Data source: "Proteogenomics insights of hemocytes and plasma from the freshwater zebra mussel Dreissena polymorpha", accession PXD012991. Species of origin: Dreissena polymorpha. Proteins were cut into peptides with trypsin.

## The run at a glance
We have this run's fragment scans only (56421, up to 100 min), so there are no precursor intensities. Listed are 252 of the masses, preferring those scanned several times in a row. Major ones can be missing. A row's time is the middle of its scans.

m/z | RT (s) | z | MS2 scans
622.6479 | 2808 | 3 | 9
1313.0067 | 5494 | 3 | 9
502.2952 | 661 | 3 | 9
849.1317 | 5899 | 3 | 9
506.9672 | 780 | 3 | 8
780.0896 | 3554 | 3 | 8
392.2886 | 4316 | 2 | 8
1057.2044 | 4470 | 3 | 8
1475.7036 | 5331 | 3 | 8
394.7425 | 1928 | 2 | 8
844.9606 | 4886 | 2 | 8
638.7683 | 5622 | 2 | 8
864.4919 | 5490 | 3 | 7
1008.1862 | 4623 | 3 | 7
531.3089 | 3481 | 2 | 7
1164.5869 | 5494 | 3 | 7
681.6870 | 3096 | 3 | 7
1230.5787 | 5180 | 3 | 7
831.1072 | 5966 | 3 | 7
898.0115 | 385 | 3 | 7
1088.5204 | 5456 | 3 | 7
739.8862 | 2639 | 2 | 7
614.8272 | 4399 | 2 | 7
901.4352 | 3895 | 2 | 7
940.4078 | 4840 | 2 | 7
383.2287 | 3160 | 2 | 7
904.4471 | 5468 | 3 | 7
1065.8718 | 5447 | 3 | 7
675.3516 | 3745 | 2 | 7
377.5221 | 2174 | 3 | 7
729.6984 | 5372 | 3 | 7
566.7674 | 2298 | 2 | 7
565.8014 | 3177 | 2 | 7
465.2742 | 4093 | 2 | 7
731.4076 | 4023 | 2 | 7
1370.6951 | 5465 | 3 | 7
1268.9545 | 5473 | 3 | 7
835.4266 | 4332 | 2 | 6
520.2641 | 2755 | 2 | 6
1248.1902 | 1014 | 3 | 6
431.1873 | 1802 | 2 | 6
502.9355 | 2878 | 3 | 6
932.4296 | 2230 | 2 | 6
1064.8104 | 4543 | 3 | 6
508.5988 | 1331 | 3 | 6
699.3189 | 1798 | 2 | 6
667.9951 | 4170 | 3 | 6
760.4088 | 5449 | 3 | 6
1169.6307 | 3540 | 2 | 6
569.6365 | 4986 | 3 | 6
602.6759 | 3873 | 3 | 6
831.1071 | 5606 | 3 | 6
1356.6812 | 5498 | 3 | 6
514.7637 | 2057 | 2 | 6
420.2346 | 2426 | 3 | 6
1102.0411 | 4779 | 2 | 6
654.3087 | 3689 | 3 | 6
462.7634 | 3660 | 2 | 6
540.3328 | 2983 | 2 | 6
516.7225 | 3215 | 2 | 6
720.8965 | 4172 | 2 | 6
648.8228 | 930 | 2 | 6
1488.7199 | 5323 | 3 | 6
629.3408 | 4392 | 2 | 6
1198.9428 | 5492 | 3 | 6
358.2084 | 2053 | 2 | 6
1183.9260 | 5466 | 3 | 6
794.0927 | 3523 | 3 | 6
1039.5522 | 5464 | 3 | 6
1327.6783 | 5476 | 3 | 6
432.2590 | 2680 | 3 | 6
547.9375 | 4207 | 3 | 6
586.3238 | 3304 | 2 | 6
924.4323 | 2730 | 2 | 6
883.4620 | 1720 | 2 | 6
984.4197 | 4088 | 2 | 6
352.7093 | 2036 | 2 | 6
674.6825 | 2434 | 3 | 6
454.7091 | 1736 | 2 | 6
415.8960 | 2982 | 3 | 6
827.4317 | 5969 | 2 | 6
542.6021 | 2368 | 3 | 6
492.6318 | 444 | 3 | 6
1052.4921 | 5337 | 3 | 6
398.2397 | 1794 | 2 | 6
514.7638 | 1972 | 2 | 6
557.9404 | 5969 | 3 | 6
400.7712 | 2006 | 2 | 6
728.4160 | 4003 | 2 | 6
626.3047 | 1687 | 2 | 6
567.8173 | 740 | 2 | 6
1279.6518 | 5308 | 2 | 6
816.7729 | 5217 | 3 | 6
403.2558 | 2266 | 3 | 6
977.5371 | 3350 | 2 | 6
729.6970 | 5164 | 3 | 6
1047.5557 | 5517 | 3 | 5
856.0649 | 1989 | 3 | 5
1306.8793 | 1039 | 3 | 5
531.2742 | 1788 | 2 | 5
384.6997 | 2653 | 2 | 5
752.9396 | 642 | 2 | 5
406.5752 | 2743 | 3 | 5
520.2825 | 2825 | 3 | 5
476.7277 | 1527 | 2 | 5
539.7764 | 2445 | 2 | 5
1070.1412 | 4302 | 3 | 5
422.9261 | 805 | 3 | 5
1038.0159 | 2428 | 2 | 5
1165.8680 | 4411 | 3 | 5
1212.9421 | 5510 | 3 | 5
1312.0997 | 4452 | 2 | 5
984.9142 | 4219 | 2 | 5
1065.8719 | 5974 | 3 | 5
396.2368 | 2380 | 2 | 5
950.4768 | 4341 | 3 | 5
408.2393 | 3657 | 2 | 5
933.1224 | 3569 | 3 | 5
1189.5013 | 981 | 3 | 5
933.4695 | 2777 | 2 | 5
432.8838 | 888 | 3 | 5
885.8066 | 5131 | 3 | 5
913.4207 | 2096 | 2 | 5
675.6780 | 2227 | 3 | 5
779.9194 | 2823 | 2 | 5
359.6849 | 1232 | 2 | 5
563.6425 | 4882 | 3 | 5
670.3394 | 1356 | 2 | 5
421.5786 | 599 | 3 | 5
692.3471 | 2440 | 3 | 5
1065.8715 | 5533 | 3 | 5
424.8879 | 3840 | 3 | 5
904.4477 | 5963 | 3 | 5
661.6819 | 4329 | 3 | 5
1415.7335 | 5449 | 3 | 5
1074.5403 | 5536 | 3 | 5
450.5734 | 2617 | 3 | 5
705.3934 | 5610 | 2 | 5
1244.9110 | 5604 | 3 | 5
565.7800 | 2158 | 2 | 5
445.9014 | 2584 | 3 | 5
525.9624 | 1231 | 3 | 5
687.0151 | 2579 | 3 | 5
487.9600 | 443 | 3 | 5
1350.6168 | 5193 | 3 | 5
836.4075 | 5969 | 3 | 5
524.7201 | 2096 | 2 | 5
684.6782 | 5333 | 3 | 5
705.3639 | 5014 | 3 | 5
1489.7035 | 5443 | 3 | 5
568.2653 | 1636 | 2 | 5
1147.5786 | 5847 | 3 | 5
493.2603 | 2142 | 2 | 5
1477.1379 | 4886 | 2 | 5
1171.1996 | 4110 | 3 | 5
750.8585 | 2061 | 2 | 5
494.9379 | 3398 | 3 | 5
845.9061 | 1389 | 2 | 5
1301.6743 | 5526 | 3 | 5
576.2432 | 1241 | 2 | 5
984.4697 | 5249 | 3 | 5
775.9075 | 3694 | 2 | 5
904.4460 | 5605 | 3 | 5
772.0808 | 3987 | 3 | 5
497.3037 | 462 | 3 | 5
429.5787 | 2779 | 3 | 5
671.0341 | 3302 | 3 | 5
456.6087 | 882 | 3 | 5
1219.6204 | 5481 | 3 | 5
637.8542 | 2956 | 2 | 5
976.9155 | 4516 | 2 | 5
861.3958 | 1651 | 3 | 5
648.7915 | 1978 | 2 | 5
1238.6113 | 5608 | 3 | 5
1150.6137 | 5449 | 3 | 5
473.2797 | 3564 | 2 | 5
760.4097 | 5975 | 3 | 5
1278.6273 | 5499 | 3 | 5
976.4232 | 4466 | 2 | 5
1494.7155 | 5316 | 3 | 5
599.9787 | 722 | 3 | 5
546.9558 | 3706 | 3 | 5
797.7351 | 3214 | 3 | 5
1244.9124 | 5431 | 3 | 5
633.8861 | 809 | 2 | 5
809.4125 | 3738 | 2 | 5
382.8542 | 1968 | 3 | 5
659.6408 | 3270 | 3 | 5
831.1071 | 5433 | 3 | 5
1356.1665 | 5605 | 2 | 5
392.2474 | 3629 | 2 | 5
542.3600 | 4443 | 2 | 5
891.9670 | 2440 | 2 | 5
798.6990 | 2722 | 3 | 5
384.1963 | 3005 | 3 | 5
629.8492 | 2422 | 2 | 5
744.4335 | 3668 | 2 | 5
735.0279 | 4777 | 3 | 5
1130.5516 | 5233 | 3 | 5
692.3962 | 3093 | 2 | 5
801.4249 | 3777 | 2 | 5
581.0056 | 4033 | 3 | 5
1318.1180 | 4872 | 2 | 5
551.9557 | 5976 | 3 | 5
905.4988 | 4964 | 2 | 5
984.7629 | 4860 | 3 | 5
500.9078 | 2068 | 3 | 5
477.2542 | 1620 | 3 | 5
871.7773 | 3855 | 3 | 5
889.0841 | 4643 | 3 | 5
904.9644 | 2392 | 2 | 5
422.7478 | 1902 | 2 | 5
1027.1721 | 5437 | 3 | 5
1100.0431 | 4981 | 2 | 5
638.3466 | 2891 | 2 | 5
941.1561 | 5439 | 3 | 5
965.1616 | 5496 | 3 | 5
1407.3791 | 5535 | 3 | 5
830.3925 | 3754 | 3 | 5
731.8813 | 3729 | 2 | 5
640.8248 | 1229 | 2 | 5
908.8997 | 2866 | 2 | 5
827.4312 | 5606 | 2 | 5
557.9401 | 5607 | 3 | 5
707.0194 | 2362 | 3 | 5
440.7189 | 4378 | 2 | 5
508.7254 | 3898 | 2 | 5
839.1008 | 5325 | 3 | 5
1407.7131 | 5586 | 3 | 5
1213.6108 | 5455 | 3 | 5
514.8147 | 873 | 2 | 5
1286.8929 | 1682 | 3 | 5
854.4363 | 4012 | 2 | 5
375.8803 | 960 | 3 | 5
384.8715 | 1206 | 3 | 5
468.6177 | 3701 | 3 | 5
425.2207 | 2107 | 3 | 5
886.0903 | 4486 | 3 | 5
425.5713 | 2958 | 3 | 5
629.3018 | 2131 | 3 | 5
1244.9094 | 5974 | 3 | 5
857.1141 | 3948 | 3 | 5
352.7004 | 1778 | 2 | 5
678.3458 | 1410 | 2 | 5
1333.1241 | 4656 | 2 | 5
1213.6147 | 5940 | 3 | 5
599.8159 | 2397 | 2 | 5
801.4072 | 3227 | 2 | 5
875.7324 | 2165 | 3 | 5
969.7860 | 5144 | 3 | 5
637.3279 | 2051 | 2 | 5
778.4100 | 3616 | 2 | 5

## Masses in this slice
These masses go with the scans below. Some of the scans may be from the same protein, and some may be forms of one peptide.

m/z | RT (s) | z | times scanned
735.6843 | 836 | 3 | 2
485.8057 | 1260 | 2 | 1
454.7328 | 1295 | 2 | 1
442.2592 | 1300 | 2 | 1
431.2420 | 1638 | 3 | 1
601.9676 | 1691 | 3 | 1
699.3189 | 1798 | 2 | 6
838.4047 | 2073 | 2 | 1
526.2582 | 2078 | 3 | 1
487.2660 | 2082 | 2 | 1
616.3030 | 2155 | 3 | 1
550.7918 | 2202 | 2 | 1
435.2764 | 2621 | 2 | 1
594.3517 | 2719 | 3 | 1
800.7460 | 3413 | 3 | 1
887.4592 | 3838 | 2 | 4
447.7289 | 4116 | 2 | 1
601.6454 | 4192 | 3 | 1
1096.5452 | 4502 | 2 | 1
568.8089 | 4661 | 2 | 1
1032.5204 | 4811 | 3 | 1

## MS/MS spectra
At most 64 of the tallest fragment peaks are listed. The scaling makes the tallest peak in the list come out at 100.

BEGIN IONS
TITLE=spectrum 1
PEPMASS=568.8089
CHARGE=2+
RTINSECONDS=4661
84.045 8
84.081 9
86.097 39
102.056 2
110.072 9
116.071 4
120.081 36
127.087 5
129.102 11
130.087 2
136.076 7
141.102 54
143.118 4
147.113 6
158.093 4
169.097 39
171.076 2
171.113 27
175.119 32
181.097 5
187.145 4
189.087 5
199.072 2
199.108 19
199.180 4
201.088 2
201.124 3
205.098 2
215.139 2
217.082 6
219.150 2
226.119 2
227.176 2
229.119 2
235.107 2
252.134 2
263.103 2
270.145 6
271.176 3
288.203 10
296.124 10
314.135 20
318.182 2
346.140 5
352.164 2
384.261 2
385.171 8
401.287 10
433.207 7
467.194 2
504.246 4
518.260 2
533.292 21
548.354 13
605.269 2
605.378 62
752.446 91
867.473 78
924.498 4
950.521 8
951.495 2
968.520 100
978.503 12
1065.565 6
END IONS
Best candidate: APTDFGFLLR
Estimated confidence: 99%
Peak identities: 175.12 -> y1 | 288.20 -> y2 | 401.29 -> y3 | 548.35 -> y4 | 605.38 -> y5 | 752.45 -> y6 | 867.47 -> y7 | 968.52 -> y8 | 1065.57 -> y9 | 533.29 -> y9++ | 169.10 -> b2 | 270.15 -> b3 | 385.17 -> b4 | 158.09 -> y1-NH3 | 271.18 -> y2-NH3 | 384.26 -> y3-NH3 | 951.50 -> y8-NH3 | 252.13 -> b3-H2O | 141.10 -> a2 | 171.11 -> PT-CO internal | 181.10 -> PT-H2O internal | 189.09 -> TD-CO internal | 199.07 -> TD-H2O internal | 199.11 -> PT internal | 199.18 -> LL-CO internal | 205.10 -> FG internal | 217.08 -> TD internal | 227.18 -> LL internal | 235.11 -> DF-CO internal | 263.10 -> DF internal | 296.12 -> PTD-H2O internal | 314.14 -> PTD internal | 318.18 -> GFL internal | 352.16 -> FGF internal | 467.19 -> DFGF internal | 86.10 -> imm L/I | 120.08 -> imm F

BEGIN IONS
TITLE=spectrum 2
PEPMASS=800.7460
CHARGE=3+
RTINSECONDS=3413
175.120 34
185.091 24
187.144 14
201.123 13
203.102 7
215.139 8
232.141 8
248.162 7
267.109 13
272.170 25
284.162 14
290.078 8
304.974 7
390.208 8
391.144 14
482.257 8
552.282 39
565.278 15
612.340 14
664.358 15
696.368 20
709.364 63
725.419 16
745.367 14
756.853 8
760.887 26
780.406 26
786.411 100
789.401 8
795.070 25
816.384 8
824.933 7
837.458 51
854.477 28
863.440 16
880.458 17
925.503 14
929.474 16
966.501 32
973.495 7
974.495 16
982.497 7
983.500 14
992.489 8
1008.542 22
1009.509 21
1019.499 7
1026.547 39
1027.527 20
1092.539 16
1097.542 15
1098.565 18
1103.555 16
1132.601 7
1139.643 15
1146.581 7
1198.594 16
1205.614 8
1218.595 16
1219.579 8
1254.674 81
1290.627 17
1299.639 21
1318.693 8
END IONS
Best candidate: AIRDGVIEATIDHEK[Carbamyl]GYVQSR
Estimated confidence: 90%
Peak identities: 175.12 -> y1 | 390.21 -> y3 | 709.36 -> y6 | 880.46 -> y7 | 1009.51 -> y8 | 1146.58 -> y9 | 612.34 -> b6 | 725.42 -> b7 | 854.48 -> b8 | 925.50 -> b9 | 1026.55 -> b10 | 1139.64 -> b11 | 1254.67 -> b12 | 696.37 -> b13++ | 760.89 -> b14++ | 863.44 -> y7-NH3 | 992.49 -> y8-NH3 | 565.28 -> y9-NH3++ | 837.46 -> b8-NH3 | 1008.54 -> b10-H2O | 795.07 -> prec-NH3+++ | 187.14 -> TI-CO internal | 215.14 -> TI internal | 267.11 -> HE internal

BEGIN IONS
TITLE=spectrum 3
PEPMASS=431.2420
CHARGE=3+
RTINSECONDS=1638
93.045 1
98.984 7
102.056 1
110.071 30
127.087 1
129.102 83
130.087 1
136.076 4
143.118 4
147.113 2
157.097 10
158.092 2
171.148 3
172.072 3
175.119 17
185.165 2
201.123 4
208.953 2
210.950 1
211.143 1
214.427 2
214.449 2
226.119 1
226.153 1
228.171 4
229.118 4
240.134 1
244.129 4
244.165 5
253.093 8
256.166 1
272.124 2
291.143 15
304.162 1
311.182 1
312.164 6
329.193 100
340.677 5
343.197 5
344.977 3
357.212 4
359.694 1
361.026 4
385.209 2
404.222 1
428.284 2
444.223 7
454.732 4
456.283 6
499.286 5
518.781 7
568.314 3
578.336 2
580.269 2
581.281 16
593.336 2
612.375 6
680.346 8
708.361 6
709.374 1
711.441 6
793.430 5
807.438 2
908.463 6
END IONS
Best candidate: GVVKDIVHDPGR
Estimated confidence: 99%
Peak identities: 175.12 -> y1 | 329.19 -> y3 | 444.22 -> y4 | 581.28 -> y5 | 291.14 -> y5++ | 680.35 -> y6 | 340.68 -> y6++ | 793.43 -> y7 | 908.46 -> y8 | 454.73 -> y8++ | 518.78 -> y9++ | 568.31 -> y10++ | 157.10 -> b2 | 256.17 -> b3 | 499.29 -> b5 | 612.38 -> b6 | 711.44 -> b7 | 158.09 -> y1-NH3 | 311.18 -> y3-H2O | 312.16 -> y3-NH3 | 129.10 -> a2 | 228.17 -> a3 | 201.12 -> DI-CO internal | 229.12 -> DI internal | 244.13 -> KD internal | 253.09 -> HD internal | 343.20 -> VKD internal | 357.21 -> KDI internal | 456.28 -> VKDI internal | 110.07 -> imm H

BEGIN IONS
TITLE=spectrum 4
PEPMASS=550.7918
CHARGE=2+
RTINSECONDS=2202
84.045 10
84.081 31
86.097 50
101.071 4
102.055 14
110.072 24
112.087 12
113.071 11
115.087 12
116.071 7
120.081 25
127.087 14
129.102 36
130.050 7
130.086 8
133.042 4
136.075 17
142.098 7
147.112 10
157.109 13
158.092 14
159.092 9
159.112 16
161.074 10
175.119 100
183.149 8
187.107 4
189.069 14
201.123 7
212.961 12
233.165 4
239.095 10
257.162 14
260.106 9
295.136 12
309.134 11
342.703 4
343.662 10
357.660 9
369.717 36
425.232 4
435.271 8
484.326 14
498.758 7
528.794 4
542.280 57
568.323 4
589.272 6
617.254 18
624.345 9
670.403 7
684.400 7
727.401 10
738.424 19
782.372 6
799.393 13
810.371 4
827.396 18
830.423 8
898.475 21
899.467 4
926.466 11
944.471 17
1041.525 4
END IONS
Best candidate: RNC[Carbamidomethyl]WPIVR
Estimated confidence: 99%
Peak identities: 175.12 -> y1 | 484.33 -> y4 | 670.40 -> y5 | 944.47 -> y7 | 617.25 -> b4 | 309.13 -> b4++ | 357.66 -> b5++ | 827.40 -> b6 | 926.47 -> b7 | 157.11 -> y1-H2O | 158.09 -> y1-NH3 | 257.16 -> y2-NH3 | 810.37 -> b6-NH3 | 898.48 -> a7 | 542.28 -> prec-NH3++ | 86.10 -> imm L/I | 112.09 -> imm R-NH3 | 133.04 -> imm C(cam) | 159.09 -> imm W

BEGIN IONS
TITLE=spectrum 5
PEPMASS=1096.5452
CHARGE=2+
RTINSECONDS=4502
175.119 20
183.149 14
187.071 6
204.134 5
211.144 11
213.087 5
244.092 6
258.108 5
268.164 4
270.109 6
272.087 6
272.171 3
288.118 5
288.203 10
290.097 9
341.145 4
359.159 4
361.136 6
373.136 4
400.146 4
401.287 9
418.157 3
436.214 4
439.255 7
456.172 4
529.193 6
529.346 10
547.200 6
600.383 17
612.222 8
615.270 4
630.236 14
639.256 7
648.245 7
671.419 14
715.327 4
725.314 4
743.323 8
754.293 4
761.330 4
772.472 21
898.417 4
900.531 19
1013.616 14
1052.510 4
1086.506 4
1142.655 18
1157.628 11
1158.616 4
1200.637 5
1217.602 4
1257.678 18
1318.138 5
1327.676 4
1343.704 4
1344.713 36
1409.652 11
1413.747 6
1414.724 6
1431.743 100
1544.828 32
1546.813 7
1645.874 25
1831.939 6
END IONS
Best candidate: SSDAGETISSDELQTAAQIIR
Estimated confidence: 90%
Peak identities: 175.12 -> y1 | 288.20 -> y2 | 401.29 -> y3 | 529.35 -> y4 | 600.38 -> y5 | 671.42 -> y6 | 772.47 -> y7 | 900.53 -> y8 | 1013.62 -> y9 | 1142.66 -> y10 | 1257.68 -> y11 | 1344.71 -> y12 | 1431.74 -> y13 | 1544.83 -> y14 | 1645.87 -> y15 | 1831.94 -> y17 | 290.10 -> b3 | 361.14 -> b4 | 418.16 -> b5 | 547.20 -> b6 | 648.25 -> b7 | 761.33 -> b8 | 1327.68 -> y12-NH3 | 1414.72 -> y13-NH3 | 272.09 -> b3-H2O | 400.15 -> b5-H2O | 529.19 -> b6-H2O | 630.24 -> b7-H2O | 743.32 -> b8-H2O | 187.07 -> DA internal | 244.09 -> DAG internal | 258.11 -> AGE internal | 270.11 -> GET-H2O internal | 288.12 -> GET internal | 359.16 -> AGET internal | 373.14 -> DAGE internal

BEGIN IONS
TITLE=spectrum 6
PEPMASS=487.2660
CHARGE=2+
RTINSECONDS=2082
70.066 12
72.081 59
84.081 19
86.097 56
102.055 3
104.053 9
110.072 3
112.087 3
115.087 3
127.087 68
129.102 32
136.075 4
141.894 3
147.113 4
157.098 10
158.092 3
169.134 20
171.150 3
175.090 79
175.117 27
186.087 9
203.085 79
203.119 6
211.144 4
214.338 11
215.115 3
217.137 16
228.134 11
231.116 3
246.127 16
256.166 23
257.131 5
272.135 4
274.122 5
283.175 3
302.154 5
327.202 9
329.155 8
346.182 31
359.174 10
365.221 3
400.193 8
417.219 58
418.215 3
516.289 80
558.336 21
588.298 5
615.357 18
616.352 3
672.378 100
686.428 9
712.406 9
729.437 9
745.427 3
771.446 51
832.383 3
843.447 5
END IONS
Best candidate: AMVGVVAGGGR
Estimated confidence: 99%
Peak identities: 175.12 -> y1 | 346.18 -> y4 | 417.22 -> y5 | 516.29 -> y6 | 615.36 -> y7 | 672.38 -> y8 | 771.45 -> y9 | 203.09 -> b2 | 302.15 -> b3 | 359.17 -> b4 | 158.09 -> y1-NH3 | 215.12 -> y2-NH3 | 272.14 -> y3-NH3 | 329.16 -> y4-NH3 | 400.19 -> y5-NH3 | 175.09 -> a2 | 129.10 -> VG-CO internal | 157.10 -> VG internal | 186.09 -> AGG internal | 228.13 -> VAG internal | 231.12 -> MV internal | 256.17 -> VGV internal | 327.20 -> GVVA internal | 72.08 -> imm V | 104.05 -> imm M | 112.09 -> imm R-NH3

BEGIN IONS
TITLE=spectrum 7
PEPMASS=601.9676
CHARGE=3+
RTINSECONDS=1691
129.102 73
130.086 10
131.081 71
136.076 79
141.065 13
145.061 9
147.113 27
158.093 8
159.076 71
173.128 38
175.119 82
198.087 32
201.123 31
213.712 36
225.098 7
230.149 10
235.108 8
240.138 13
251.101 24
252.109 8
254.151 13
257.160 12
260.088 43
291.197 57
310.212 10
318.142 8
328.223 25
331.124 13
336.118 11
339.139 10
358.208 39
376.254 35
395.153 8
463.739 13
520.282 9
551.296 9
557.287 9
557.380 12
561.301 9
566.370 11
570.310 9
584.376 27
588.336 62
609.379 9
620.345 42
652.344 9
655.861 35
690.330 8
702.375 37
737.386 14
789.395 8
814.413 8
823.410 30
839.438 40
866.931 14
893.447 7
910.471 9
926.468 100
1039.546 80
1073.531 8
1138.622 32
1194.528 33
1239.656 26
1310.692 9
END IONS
Best candidate: ASGDYATVISHNPDTKK
Estimated confidence: 99%
Peak identities: 147.11 -> y1 | 376.25 -> y3 | 588.34 -> y5 | 702.38 -> y6 | 839.44 -> y7 | 926.47 -> y8 | 463.74 -> y8++ | 1039.55 -> y9 | 520.28 -> y9++ | 1138.62 -> y10 | 1239.66 -> y11 | 620.35 -> y11++ | 1310.69 -> y12 | 655.86 -> y12++ | 737.39 -> y13++ | 823.41 -> y15++ | 866.93 -> y16++ | 159.08 -> b2 | 331.12 -> b4 | 129.10 -> y1-H2O | 130.09 -> y1-NH3 | 561.30 -> y10-NH3++ | 814.41 -> y15-H2O++ | 141.07 -> b2-H2O | 198.09 -> b3-H2O | 131.08 -> a2 | 145.06 -> SG internal | 173.13 -> TV-CO internal | 201.12 -> TV internal | 225.10 -> SH internal | 230.15 -> TK internal | 235.11 -> YA internal | 252.11 -> HN internal | 260.09 -> SGD internal | 336.12 -> GDY internal | 339.14 -> SHN internal | 136.08 -> imm Y

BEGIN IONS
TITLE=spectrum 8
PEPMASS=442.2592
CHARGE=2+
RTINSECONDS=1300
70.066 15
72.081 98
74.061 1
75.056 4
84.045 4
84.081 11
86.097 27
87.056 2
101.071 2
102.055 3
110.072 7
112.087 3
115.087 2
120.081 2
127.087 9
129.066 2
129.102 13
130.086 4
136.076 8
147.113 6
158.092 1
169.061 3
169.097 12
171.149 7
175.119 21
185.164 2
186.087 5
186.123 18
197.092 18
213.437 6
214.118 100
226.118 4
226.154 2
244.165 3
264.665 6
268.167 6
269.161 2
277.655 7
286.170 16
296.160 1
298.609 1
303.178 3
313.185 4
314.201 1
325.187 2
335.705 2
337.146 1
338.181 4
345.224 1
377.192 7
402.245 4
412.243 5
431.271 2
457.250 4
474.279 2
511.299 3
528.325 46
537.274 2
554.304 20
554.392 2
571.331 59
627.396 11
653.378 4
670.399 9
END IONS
Best candidate: VNVPK[Carbamyl]QR
Estimated confidence: 90%
Peak identities: 175.12 -> y1 | 303.18 -> y2 | 474.28 -> y3 | 571.33 -> y4 | 286.17 -> y4++ | 670.40 -> y5 | 335.71 -> y5++ | 214.12 -> b2 | 313.19 -> b3 | 158.09 -> y1-NH3 | 457.25 -> y3-NH3 | 554.30 -> y4-NH3 | 277.66 -> y4-NH3++ | 653.38 -> y5-NH3 | 197.09 -> b2-NH3 | 296.16 -> b3-NH3 | 186.12 -> a2 | 269.16 -> PK[Carbamyl] internal | 70.07 -> imm P | 72.08 -> imm V | 84.05 -> imm Q-NH3 | 87.06 -> imm N | 101.07 -> imm Q | 112.09 -> imm R-NH3

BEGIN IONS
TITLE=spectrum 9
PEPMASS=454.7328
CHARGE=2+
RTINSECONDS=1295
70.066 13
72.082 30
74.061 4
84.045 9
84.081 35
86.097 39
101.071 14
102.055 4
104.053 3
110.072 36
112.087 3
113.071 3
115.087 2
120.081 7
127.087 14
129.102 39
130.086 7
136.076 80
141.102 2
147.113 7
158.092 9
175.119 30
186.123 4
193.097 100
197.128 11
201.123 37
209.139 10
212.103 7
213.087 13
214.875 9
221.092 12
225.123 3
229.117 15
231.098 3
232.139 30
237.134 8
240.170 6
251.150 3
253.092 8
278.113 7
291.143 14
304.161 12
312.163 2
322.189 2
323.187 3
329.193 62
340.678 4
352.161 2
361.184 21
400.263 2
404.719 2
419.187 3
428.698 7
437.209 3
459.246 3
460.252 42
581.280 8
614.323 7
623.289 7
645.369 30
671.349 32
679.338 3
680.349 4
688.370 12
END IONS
Relative to scan 3, this peptide measures about 383.25 Da lighter. Recurring here: that scan's y1, y3, y5, y5++, y6 and y6++. Shifted by that mass: that scan's b6 to 229.12 (b2 here).
Best candidate: DIVHDPGR
Estimated confidence: 90%
Peak identities: 175.12 -> y1 | 232.14 -> y2 | 329.19 -> y3 | 581.28 -> y5 | 291.14 -> y5++ | 680.35 -> y6 | 340.68 -> y6++ | 229.12 -> b2 | 158.09 -> y1-NH3 | 312.16 -> y3-NH3 | 201.12 -> a2 | 352.16 -> VHD internal | 70.07 -> imm P | 72.08 -> imm V | 86.10 -> imm L/I | 110.07 -> imm H | 112.09 -> imm R-NH3

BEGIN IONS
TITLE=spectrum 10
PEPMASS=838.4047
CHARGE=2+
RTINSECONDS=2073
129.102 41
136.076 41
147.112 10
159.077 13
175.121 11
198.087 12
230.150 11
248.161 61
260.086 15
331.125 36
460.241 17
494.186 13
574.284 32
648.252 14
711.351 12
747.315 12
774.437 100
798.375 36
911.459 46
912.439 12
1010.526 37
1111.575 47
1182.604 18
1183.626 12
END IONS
Relative to scan 7, this peptide measures about 128.09 Da lighter. Recurring here: scan 7's b2, b4 and y1. Moved by the same mass: scan 7's y3 to 248.16 (y2 here), y5 to 460.24 (y4 here), y6 to 574.28 (y5 here), y8 to 798.38 (y7 here), y9 to 911.46 (y8 here).
Best candidate: ASGDYATVISHNPDTK
Estimated confidence: 90%
Peak identities: 147.11 -> y1 | 248.16 -> y2 | 460.24 -> y4 | 574.28 -> y5 | 798.38 -> y7 | 911.46 -> y8 | 1010.53 -> y9 | 1111.58 -> y10 | 1182.60 -> y11 | 159.08 -> b2 | 331.13 -> b4 | 494.19 -> b5 | 129.10 -> y1-H2O | 230.15 -> y2-H2O | 198.09 -> b3-H2O | 260.09 -> SGD internal | 136.08 -> imm Y

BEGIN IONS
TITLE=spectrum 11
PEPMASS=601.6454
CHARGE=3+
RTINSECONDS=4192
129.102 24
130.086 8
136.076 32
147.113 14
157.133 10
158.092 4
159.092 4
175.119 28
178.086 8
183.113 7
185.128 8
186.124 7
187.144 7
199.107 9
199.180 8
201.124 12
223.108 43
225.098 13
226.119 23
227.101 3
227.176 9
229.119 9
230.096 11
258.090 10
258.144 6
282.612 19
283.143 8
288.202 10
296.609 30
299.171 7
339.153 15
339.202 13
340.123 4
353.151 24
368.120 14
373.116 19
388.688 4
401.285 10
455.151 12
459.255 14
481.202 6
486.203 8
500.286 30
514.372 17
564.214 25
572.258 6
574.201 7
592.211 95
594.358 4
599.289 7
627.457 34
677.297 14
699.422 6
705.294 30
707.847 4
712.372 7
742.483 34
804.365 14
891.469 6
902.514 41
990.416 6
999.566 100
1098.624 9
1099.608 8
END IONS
Best candidate: SHDDHLVPC[Carbamidomethyl]DLLLLR
Estimated confidence: 99%
Peak identities: 175.12 -> y1 | 288.20 -> y2 | 401.29 -> y3 | 514.37 -> y4 | 627.46 -> y5 | 742.48 -> y6 | 902.51 -> y7 | 999.57 -> y8 | 500.29 -> y8++ | 1098.62 -> y9 | 225.10 -> b2 | 340.12 -> b3 | 455.15 -> b4 | 592.21 -> b5 | 296.61 -> b5++ | 705.29 -> b6 | 353.15 -> b6++ | 804.37 -> b7 | 158.09 -> y1-NH3 | 574.20 -> b5-H2O | 564.21 -> a5 | 677.30 -> a6 | 199.18 -> LL-CO internal | 201.12 -> DL-CO internal | 227.18 -> LL internal | 229.12 -> DL internal | 230.10 -> PC[Carbamidomethyl]-CO internal | 258.09 -> PC[Carbamidomethyl] internal | 368.12 -> HDD internal | 373.12 -> PC[Carbamidomethyl]D internal | 481.20 -> DDHL internal | 486.20 -> PC[Carbamidomethyl]DL internal | 599.29 -> PC[Carbamidomethyl]DLL internal | 712.37 -> PC[Carbamidomethyl]DLLL internal

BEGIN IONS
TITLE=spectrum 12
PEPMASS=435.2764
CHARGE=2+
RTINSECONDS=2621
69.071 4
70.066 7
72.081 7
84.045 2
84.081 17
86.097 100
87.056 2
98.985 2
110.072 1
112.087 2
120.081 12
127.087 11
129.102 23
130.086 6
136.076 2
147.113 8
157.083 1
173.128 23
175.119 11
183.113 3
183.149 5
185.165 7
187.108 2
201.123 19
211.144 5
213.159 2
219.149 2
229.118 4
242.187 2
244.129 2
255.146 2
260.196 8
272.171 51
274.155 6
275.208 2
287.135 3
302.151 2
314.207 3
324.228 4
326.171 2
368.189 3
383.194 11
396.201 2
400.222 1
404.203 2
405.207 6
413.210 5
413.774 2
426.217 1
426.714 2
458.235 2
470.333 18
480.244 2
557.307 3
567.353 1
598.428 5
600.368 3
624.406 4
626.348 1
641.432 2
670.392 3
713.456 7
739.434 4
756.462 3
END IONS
Best candidate: IDK[Carbamyl]PILK
Estimated confidence: 90%
Peak identities: 147.11 -> y1 | 260.20 -> y2 | 470.33 -> y4 | 641.43 -> y5 | 756.46 -> y6 | 229.12 -> b2 | 400.22 -> b3 | 129.10 -> y1-H2O | 130.09 -> y1-NH3 | 242.19 -> y2-H2O | 624.41 -> y5-NH3 | 739.43 -> y6-NH3 | 383.19 -> b3-NH3 | 480.24 -> b4-NH3 | 201.12 -> a2 | 183.15 -> PI-CO internal | 211.14 -> PI internal | 287.14 -> DK[Carbamyl] internal | 324.23 -> PIL internal | 70.07 -> imm P | 84.08 -> imm K-NH3 | 86.10 -> imm L/I

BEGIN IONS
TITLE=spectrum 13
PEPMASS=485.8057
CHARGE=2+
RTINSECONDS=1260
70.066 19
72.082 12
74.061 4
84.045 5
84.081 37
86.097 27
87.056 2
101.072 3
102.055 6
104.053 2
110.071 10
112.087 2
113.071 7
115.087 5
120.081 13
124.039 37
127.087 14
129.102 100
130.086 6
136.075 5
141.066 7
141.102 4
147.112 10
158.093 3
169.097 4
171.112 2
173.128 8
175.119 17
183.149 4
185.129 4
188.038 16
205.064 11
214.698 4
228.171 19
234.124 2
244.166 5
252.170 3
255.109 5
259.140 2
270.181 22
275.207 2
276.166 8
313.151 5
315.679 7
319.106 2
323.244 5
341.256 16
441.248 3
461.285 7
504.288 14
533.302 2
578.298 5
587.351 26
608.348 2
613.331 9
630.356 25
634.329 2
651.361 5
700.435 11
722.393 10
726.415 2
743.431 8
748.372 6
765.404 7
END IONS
Best candidate: VKLPSGAK[Carbamyl]K
Estimated confidence: 45%
Peak identities: 147.11 -> y1 | 533.30 -> y5 | 630.36 -> y6 | 315.68 -> y6++ | 743.43 -> y7 | 228.17 -> b2 | 341.26 -> b3 | 129.10 -> y1-H2O | 130.09 -> y1-NH3 | 613.33 -> y6-NH3 | 726.42 -> y7-NH3 | 323.24 -> b3-H2O | 313.15 -> PSGA internal | 70.07 -> imm P | 72.08 -> imm V | 84.08 -> imm K-NH3 | 86.10 -> imm L/I

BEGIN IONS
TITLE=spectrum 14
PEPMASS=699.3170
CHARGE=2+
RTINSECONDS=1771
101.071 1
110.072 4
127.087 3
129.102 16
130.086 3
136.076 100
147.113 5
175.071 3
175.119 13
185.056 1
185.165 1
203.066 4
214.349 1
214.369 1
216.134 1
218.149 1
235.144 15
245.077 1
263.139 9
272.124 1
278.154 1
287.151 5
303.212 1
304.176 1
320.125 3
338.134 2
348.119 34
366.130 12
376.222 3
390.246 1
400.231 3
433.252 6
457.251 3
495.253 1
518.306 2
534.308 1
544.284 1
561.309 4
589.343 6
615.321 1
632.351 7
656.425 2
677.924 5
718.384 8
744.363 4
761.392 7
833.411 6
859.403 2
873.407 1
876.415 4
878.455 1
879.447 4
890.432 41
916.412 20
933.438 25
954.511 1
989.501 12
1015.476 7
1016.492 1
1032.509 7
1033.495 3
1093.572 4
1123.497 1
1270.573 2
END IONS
Best candidate: DSYVGDD[Carbamidomethyl]AQSKR
Estimated confidence: 75%
Peak identities: 175.12 -> y1 | 303.21 -> y2 | 390.25 -> y3 | 518.31 -> y4 | 589.34 -> y5 | 761.39 -> y6 | 876.42 -> y7 | 933.44 -> y8 | 1032.51 -> y9 | 203.07 -> b2 | 366.13 -> b3 | 744.36 -> y6-NH3 | 859.40 -> y7-NH3 | 916.41 -> y8-NH3 | 1015.48 -> y9-NH3 | 185.06 -> b2-H2O | 348.12 -> b3-H2O | 175.07 -> a2 | 338.13 -> a3 | 216.13 -> SK internal | 235.14 -> YV-CO internal | 263.14 -> YV internal | 272.12 -> VGD internal | 101.07 -> imm Q | 136.08 -> imm Y

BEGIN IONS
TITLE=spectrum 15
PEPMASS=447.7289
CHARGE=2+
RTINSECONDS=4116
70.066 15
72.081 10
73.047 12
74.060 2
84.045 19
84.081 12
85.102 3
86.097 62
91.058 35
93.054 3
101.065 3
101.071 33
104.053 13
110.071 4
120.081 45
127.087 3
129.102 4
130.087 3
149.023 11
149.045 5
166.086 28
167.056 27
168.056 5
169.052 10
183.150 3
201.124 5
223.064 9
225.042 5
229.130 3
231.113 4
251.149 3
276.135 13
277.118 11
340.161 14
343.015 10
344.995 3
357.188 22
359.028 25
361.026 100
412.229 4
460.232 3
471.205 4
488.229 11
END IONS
Best candidate: K[Carbamyl]GQMIQF
Estimated confidence: 85%
Peak identities: 166.09 -> y1 | 229.13 -> b2 | 357.19 -> b3 | 488.23 -> b4 | 276.14 -> y2-H2O | 277.12 -> y2-NH3 | 340.16 -> b3-NH3 | 471.21 -> b4-NH3 | 460.23 -> a4 | 84.05 -> imm Q-NH3 | 86.10 -> imm L/I | 101.07 -> imm Q | 104.05 -> imm M | 120.08 -> imm F

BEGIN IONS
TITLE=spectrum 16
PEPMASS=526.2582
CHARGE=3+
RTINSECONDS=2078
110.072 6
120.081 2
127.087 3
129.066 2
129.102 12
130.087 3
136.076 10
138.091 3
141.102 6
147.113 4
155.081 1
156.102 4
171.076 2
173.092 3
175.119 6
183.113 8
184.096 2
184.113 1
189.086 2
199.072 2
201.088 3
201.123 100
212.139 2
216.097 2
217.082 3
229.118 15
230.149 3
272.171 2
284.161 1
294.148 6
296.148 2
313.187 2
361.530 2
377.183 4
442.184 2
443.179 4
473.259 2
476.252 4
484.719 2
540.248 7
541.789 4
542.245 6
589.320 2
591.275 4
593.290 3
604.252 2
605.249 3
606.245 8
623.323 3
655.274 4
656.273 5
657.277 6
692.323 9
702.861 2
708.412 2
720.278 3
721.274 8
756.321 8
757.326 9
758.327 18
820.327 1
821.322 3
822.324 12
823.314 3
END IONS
Best candidate: AEMYHIEGSDRLR
Estimated confidence: 60%
Peak identities: 175.12 -> y1 | 473.26 -> y8++ | 541.79 -> y9++ | 623.32 -> y10++ | 201.09 -> b2 | 173.09 -> a2 | 110.07 -> imm H | 136.08 -> imm Y

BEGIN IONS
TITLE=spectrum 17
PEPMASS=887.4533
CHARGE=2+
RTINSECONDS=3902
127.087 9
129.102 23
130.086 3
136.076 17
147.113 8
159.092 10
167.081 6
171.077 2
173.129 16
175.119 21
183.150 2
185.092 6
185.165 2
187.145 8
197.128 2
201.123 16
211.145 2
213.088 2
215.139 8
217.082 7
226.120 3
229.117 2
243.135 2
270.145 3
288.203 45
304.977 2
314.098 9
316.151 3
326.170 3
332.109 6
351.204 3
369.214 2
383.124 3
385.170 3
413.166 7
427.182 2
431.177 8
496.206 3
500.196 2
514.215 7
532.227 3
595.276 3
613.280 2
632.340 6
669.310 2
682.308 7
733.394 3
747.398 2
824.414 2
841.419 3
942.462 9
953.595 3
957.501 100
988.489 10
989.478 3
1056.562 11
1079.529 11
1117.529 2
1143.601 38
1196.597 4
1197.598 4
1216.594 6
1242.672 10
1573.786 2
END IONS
Best candidate: SIDDTVSVPVETAGDLR
Estimated confidence: 90%
Peak identities: 175.12 -> y1 | 288.20 -> y2 | 632.34 -> y6 | 957.50 -> y9 | 1056.56 -> y10 | 1143.60 -> y11 | 1242.67 -> y12 | 1573.79 -> y15 | 201.12 -> b2 | 316.15 -> b3 | 431.18 -> b4 | 532.23 -> b5 | 413.17 -> b4-H2O | 514.22 -> b5-H2O | 613.28 -> b6-H2O | 173.13 -> a2 | 197.13 -> VP internal | 217.08 -> DT internal | 229.12 -> ID internal | 314.10 -> DDT-H2O internal | 326.17 -> PVE internal | 332.11 -> DDT internal

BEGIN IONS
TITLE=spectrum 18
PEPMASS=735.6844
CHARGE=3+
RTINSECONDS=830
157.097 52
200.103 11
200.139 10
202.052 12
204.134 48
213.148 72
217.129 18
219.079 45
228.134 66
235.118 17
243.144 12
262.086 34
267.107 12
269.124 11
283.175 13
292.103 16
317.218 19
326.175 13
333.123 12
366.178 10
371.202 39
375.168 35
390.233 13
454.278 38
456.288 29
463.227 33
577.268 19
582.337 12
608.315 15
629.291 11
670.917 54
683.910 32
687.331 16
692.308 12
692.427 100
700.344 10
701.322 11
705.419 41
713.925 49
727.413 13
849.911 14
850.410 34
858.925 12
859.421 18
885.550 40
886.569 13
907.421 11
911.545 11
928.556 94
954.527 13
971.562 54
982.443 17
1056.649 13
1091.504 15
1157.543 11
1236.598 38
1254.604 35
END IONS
Best candidate: GVAM[Oxidation]NPVEHPH[Oxidation]GGGNHQHIGK
Estimated confidence: 30%
Runners-up: GVAM[Oxidation]NPVEHPHGGGNH[Oxidation]QHIGK (confidence 30%); GVAM[Oxidation]NPVEHP[Oxidation]HGGGNHQHIGK (confidence 10%)
The doubt is over which residue is modified.
Peak identities under the best match: 204.13 -> y2 | 317.22 -> y3 | 454.28 -> y4 | 582.34 -> y5 | 1157.54 -> y11 | 1254.60 -> y12 | 858.93 -> y16++ | 157.10 -> b2 | 228.13 -> b3 | 375.17 -> b4 | 849.91 -> y16-H2O++ | 850.41 -> y16-NH3++ | 907.42 -> y17-NH3++ | 200.14 -> a3 | 333.12 -> AM[Oxidation]N internal | 366.18 -> VEH internal | 463.23 -> PVEH internal | 859.42 -> y16++ isotope

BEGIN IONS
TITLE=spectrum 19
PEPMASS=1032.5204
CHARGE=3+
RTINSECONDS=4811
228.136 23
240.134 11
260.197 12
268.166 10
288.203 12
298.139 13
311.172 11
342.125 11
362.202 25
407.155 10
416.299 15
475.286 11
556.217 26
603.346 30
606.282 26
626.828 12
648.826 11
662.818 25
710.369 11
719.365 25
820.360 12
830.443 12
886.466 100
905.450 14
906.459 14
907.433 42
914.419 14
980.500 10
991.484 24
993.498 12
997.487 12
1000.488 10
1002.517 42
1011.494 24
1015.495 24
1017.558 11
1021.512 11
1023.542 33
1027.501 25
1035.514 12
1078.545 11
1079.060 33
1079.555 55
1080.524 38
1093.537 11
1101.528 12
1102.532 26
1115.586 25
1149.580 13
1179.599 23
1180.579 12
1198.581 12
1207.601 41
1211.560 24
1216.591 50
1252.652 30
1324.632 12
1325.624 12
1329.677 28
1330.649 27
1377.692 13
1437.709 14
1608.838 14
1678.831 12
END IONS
Best candidate: FWEAHKDPEAIIQSLLNSEPADGAIGTGK selected as M+1
Estimated confidence: 85%
Peak identities: 362.20 -> y4 | 475.29 -> y5 | 603.35 -> y7 | 886.47 -> y10 | 1015.50 -> y11 | 1102.53 -> y12 | 1216.59 -> y13 | 1329.68 -> y14 | 914.42 -> b7 | 1211.56 -> b10 | 606.28 -> b10++ | 1324.63 -> b11 | 662.82 -> b11++ | 1437.71 -> b12 | 719.37 -> b12++ | 997.49 -> y11-H2O | 1198.58 -> y13-H2O | 710.37 -> b12-H2O++ | 1180.58 -> b21-NH3++ | 298.14 -> PEA internal | 1325.62 -> b11 isotope

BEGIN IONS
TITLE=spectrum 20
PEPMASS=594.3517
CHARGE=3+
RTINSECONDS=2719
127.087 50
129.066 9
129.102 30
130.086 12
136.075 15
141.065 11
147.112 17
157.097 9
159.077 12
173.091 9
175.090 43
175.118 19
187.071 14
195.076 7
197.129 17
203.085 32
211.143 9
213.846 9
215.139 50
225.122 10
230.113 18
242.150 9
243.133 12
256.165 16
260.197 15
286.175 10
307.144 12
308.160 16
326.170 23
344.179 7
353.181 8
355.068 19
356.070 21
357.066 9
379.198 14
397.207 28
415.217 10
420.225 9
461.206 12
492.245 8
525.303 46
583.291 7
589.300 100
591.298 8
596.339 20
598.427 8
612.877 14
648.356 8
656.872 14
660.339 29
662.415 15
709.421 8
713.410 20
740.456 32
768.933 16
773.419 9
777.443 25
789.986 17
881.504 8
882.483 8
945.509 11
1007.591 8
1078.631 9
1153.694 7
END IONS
Best candidate: AMVGVVAGGGRIDKPILK
Estimated confidence: 90%
Peak identities: 147.11 -> y1 | 260.20 -> y2 | 598.43 -> y5 | 1153.69 -> y11 | 612.88 -> y12++ | 662.42 -> y13++ | 740.46 -> y15++ | 789.99 -> y16++ | 203.09 -> b2 | 129.10 -> y1-H2O | 130.09 -> y1-NH3 | 175.09 -> a2
Probable co-eluting peptide: EITALAPPTM[Oxidation]K (2+, m/z 594.32): 243.13 -> b2 | 344.18 -> b3 | 415.22 -> b4 | 492.25 -> y4 | 589.30 -> y5 | 660.34 -> y6 | 773.42 -> y7 | 945.51 -> y9

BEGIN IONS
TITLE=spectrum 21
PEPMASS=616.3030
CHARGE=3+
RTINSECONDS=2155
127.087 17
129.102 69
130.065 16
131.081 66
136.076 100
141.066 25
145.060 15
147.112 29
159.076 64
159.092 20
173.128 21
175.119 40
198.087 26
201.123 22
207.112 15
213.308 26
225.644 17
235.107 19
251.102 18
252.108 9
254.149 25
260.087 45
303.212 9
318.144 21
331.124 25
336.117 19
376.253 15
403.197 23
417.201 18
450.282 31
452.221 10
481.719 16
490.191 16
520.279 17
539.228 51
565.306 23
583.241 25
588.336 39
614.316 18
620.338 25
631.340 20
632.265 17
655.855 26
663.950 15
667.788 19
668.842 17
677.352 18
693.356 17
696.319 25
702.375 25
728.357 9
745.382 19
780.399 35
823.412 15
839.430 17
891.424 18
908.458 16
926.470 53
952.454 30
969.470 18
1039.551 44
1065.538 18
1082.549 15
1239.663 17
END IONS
Best candidate: unknown

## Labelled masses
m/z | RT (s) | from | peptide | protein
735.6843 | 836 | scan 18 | GVAM[Oxidation]NPVEHPH[Oxidation]GGGNHQHIGK (only a guess) | Large ribosomal subunit protein uL2 (A0A9D4G8E8), if the peptide is right
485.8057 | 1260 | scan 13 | VKLPSGAK[Carbamyl]K (only a guess) | Large ribosomal subunit protein uL2 (A0A9D4G8E8), if the peptide is right
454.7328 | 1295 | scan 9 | DIVHDPGR | Large ribosomal subunit protein uL2 (A0A9D4G8E8)
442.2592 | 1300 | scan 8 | VNVPK[Carbamyl]QR | 60S ribosomal protein L44 (A0A9D4CYG6)
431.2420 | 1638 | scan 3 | GVVKDIVHDPGR | Large ribosomal subunit protein uL2 (A0A9D4G8E8)
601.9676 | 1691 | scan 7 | ASGDYATVISHNPDTKK | Large ribosomal subunit protein uL2 (A0A9D4G8E8)
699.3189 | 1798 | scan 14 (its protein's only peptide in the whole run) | DSYVGDD[Carbamidomethyl]AQSKR (uncertain) | Actin (A0A9D4KZH5), if the peptide is right (rests on one peptide)
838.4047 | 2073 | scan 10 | ASGDYATVISHNPDTK | Large ribosomal subunit protein uL2 (A0A9D4G8E8)
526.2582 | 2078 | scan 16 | AEMYHIEGSDRLR (uncertain) | Ubiquitin-activating enzyme E1 C-terminal domain-containing protein (A0A9D4H8D5), if the peptide is right
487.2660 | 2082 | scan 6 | AMVGVVAGGGR | Large ribosomal subunit protein uL2 (A0A9D4G8E8)
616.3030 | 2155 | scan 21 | unknown | -
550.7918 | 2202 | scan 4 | RNC[Carbamidomethyl]WPIVR | Large ribosomal subunit protein uL2 (A0A9D4G8E8)
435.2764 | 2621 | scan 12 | IDK[Carbamyl]PILK | Large ribosomal subunit protein uL2 (A0A9D4G8E8)
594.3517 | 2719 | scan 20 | AMVGVVAGGGRIDKPILK | Large ribosomal subunit protein uL2 (A0A9D4G8E8)
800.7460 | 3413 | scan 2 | AIRDGVIEATIDHEK[Carbamyl]GYVQSR | 26S proteasome regulatory subunit RPN3 (A0A9D4BQ80)
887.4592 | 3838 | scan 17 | SIDDTVSVPVETAGDLR | Manganese-transporting ATPase 13A1 (A0A9D4FAB4)
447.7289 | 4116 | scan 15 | K[Carbamyl]GQMIQF | 60S ribosomal protein L44 (A0A9D4CYG6)
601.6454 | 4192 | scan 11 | SHDDHLVPC[Carbamidomethyl]DLLLLR | Manganese-transporting ATPase 13A1 (A0A9D4FAB4)
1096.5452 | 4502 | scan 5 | SSDAGETISSDELQTAAQIIR | Ubiquitin-activating enzyme E1 C-terminal domain-containing protein (A0A9D4H8D5)
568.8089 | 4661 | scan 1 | APTDFGFLLR | CRAL-TRIO domain-containing protein (A0A9D4G0U3)
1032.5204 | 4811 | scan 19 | FWEAHKDPEAIIQSLLNSEPADGAIGTGK selected as M+1 | Ubiquitin-activating enzyme E1 C-terminal domain-containing protein (A0A9D4H8D5)

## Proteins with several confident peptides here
- Scans 3, 4, 6, 7, 9, 10, 12 and 20: 8 peptides of Large ribosomal subunit protein uL2 (DPMN_139097, A0A9D4G8E8). These scans cover residues 43-54, 129-145, 164-181 and 193-200 of its 259 residues. Scans 13 and 18 may belong here too.
- Scans 5 and 19: 2 peptides of Ubiquitin-activating enzyme E1 C-terminal domain-containing protein (DPMN_103395, A0A9D4H8D5). These scans cover residues 616-644 and 766-786 of its 1006 residues. Scan 16 may belong here too.
- Scans 8 and 15: 2 peptides of 60S ribosomal protein L44 (DPMN_042381, A0A9D4CYG6). These scans cover residues 2-8 and 100-106 of its 106 residues.
- Scans 11 and 17: 2 peptides of Manganese-transporting ATPase 13A1 (DPMN_147675, A0A9D4FAB4). These scans cover residues 281-295 and 737-753 of its 1165 residues.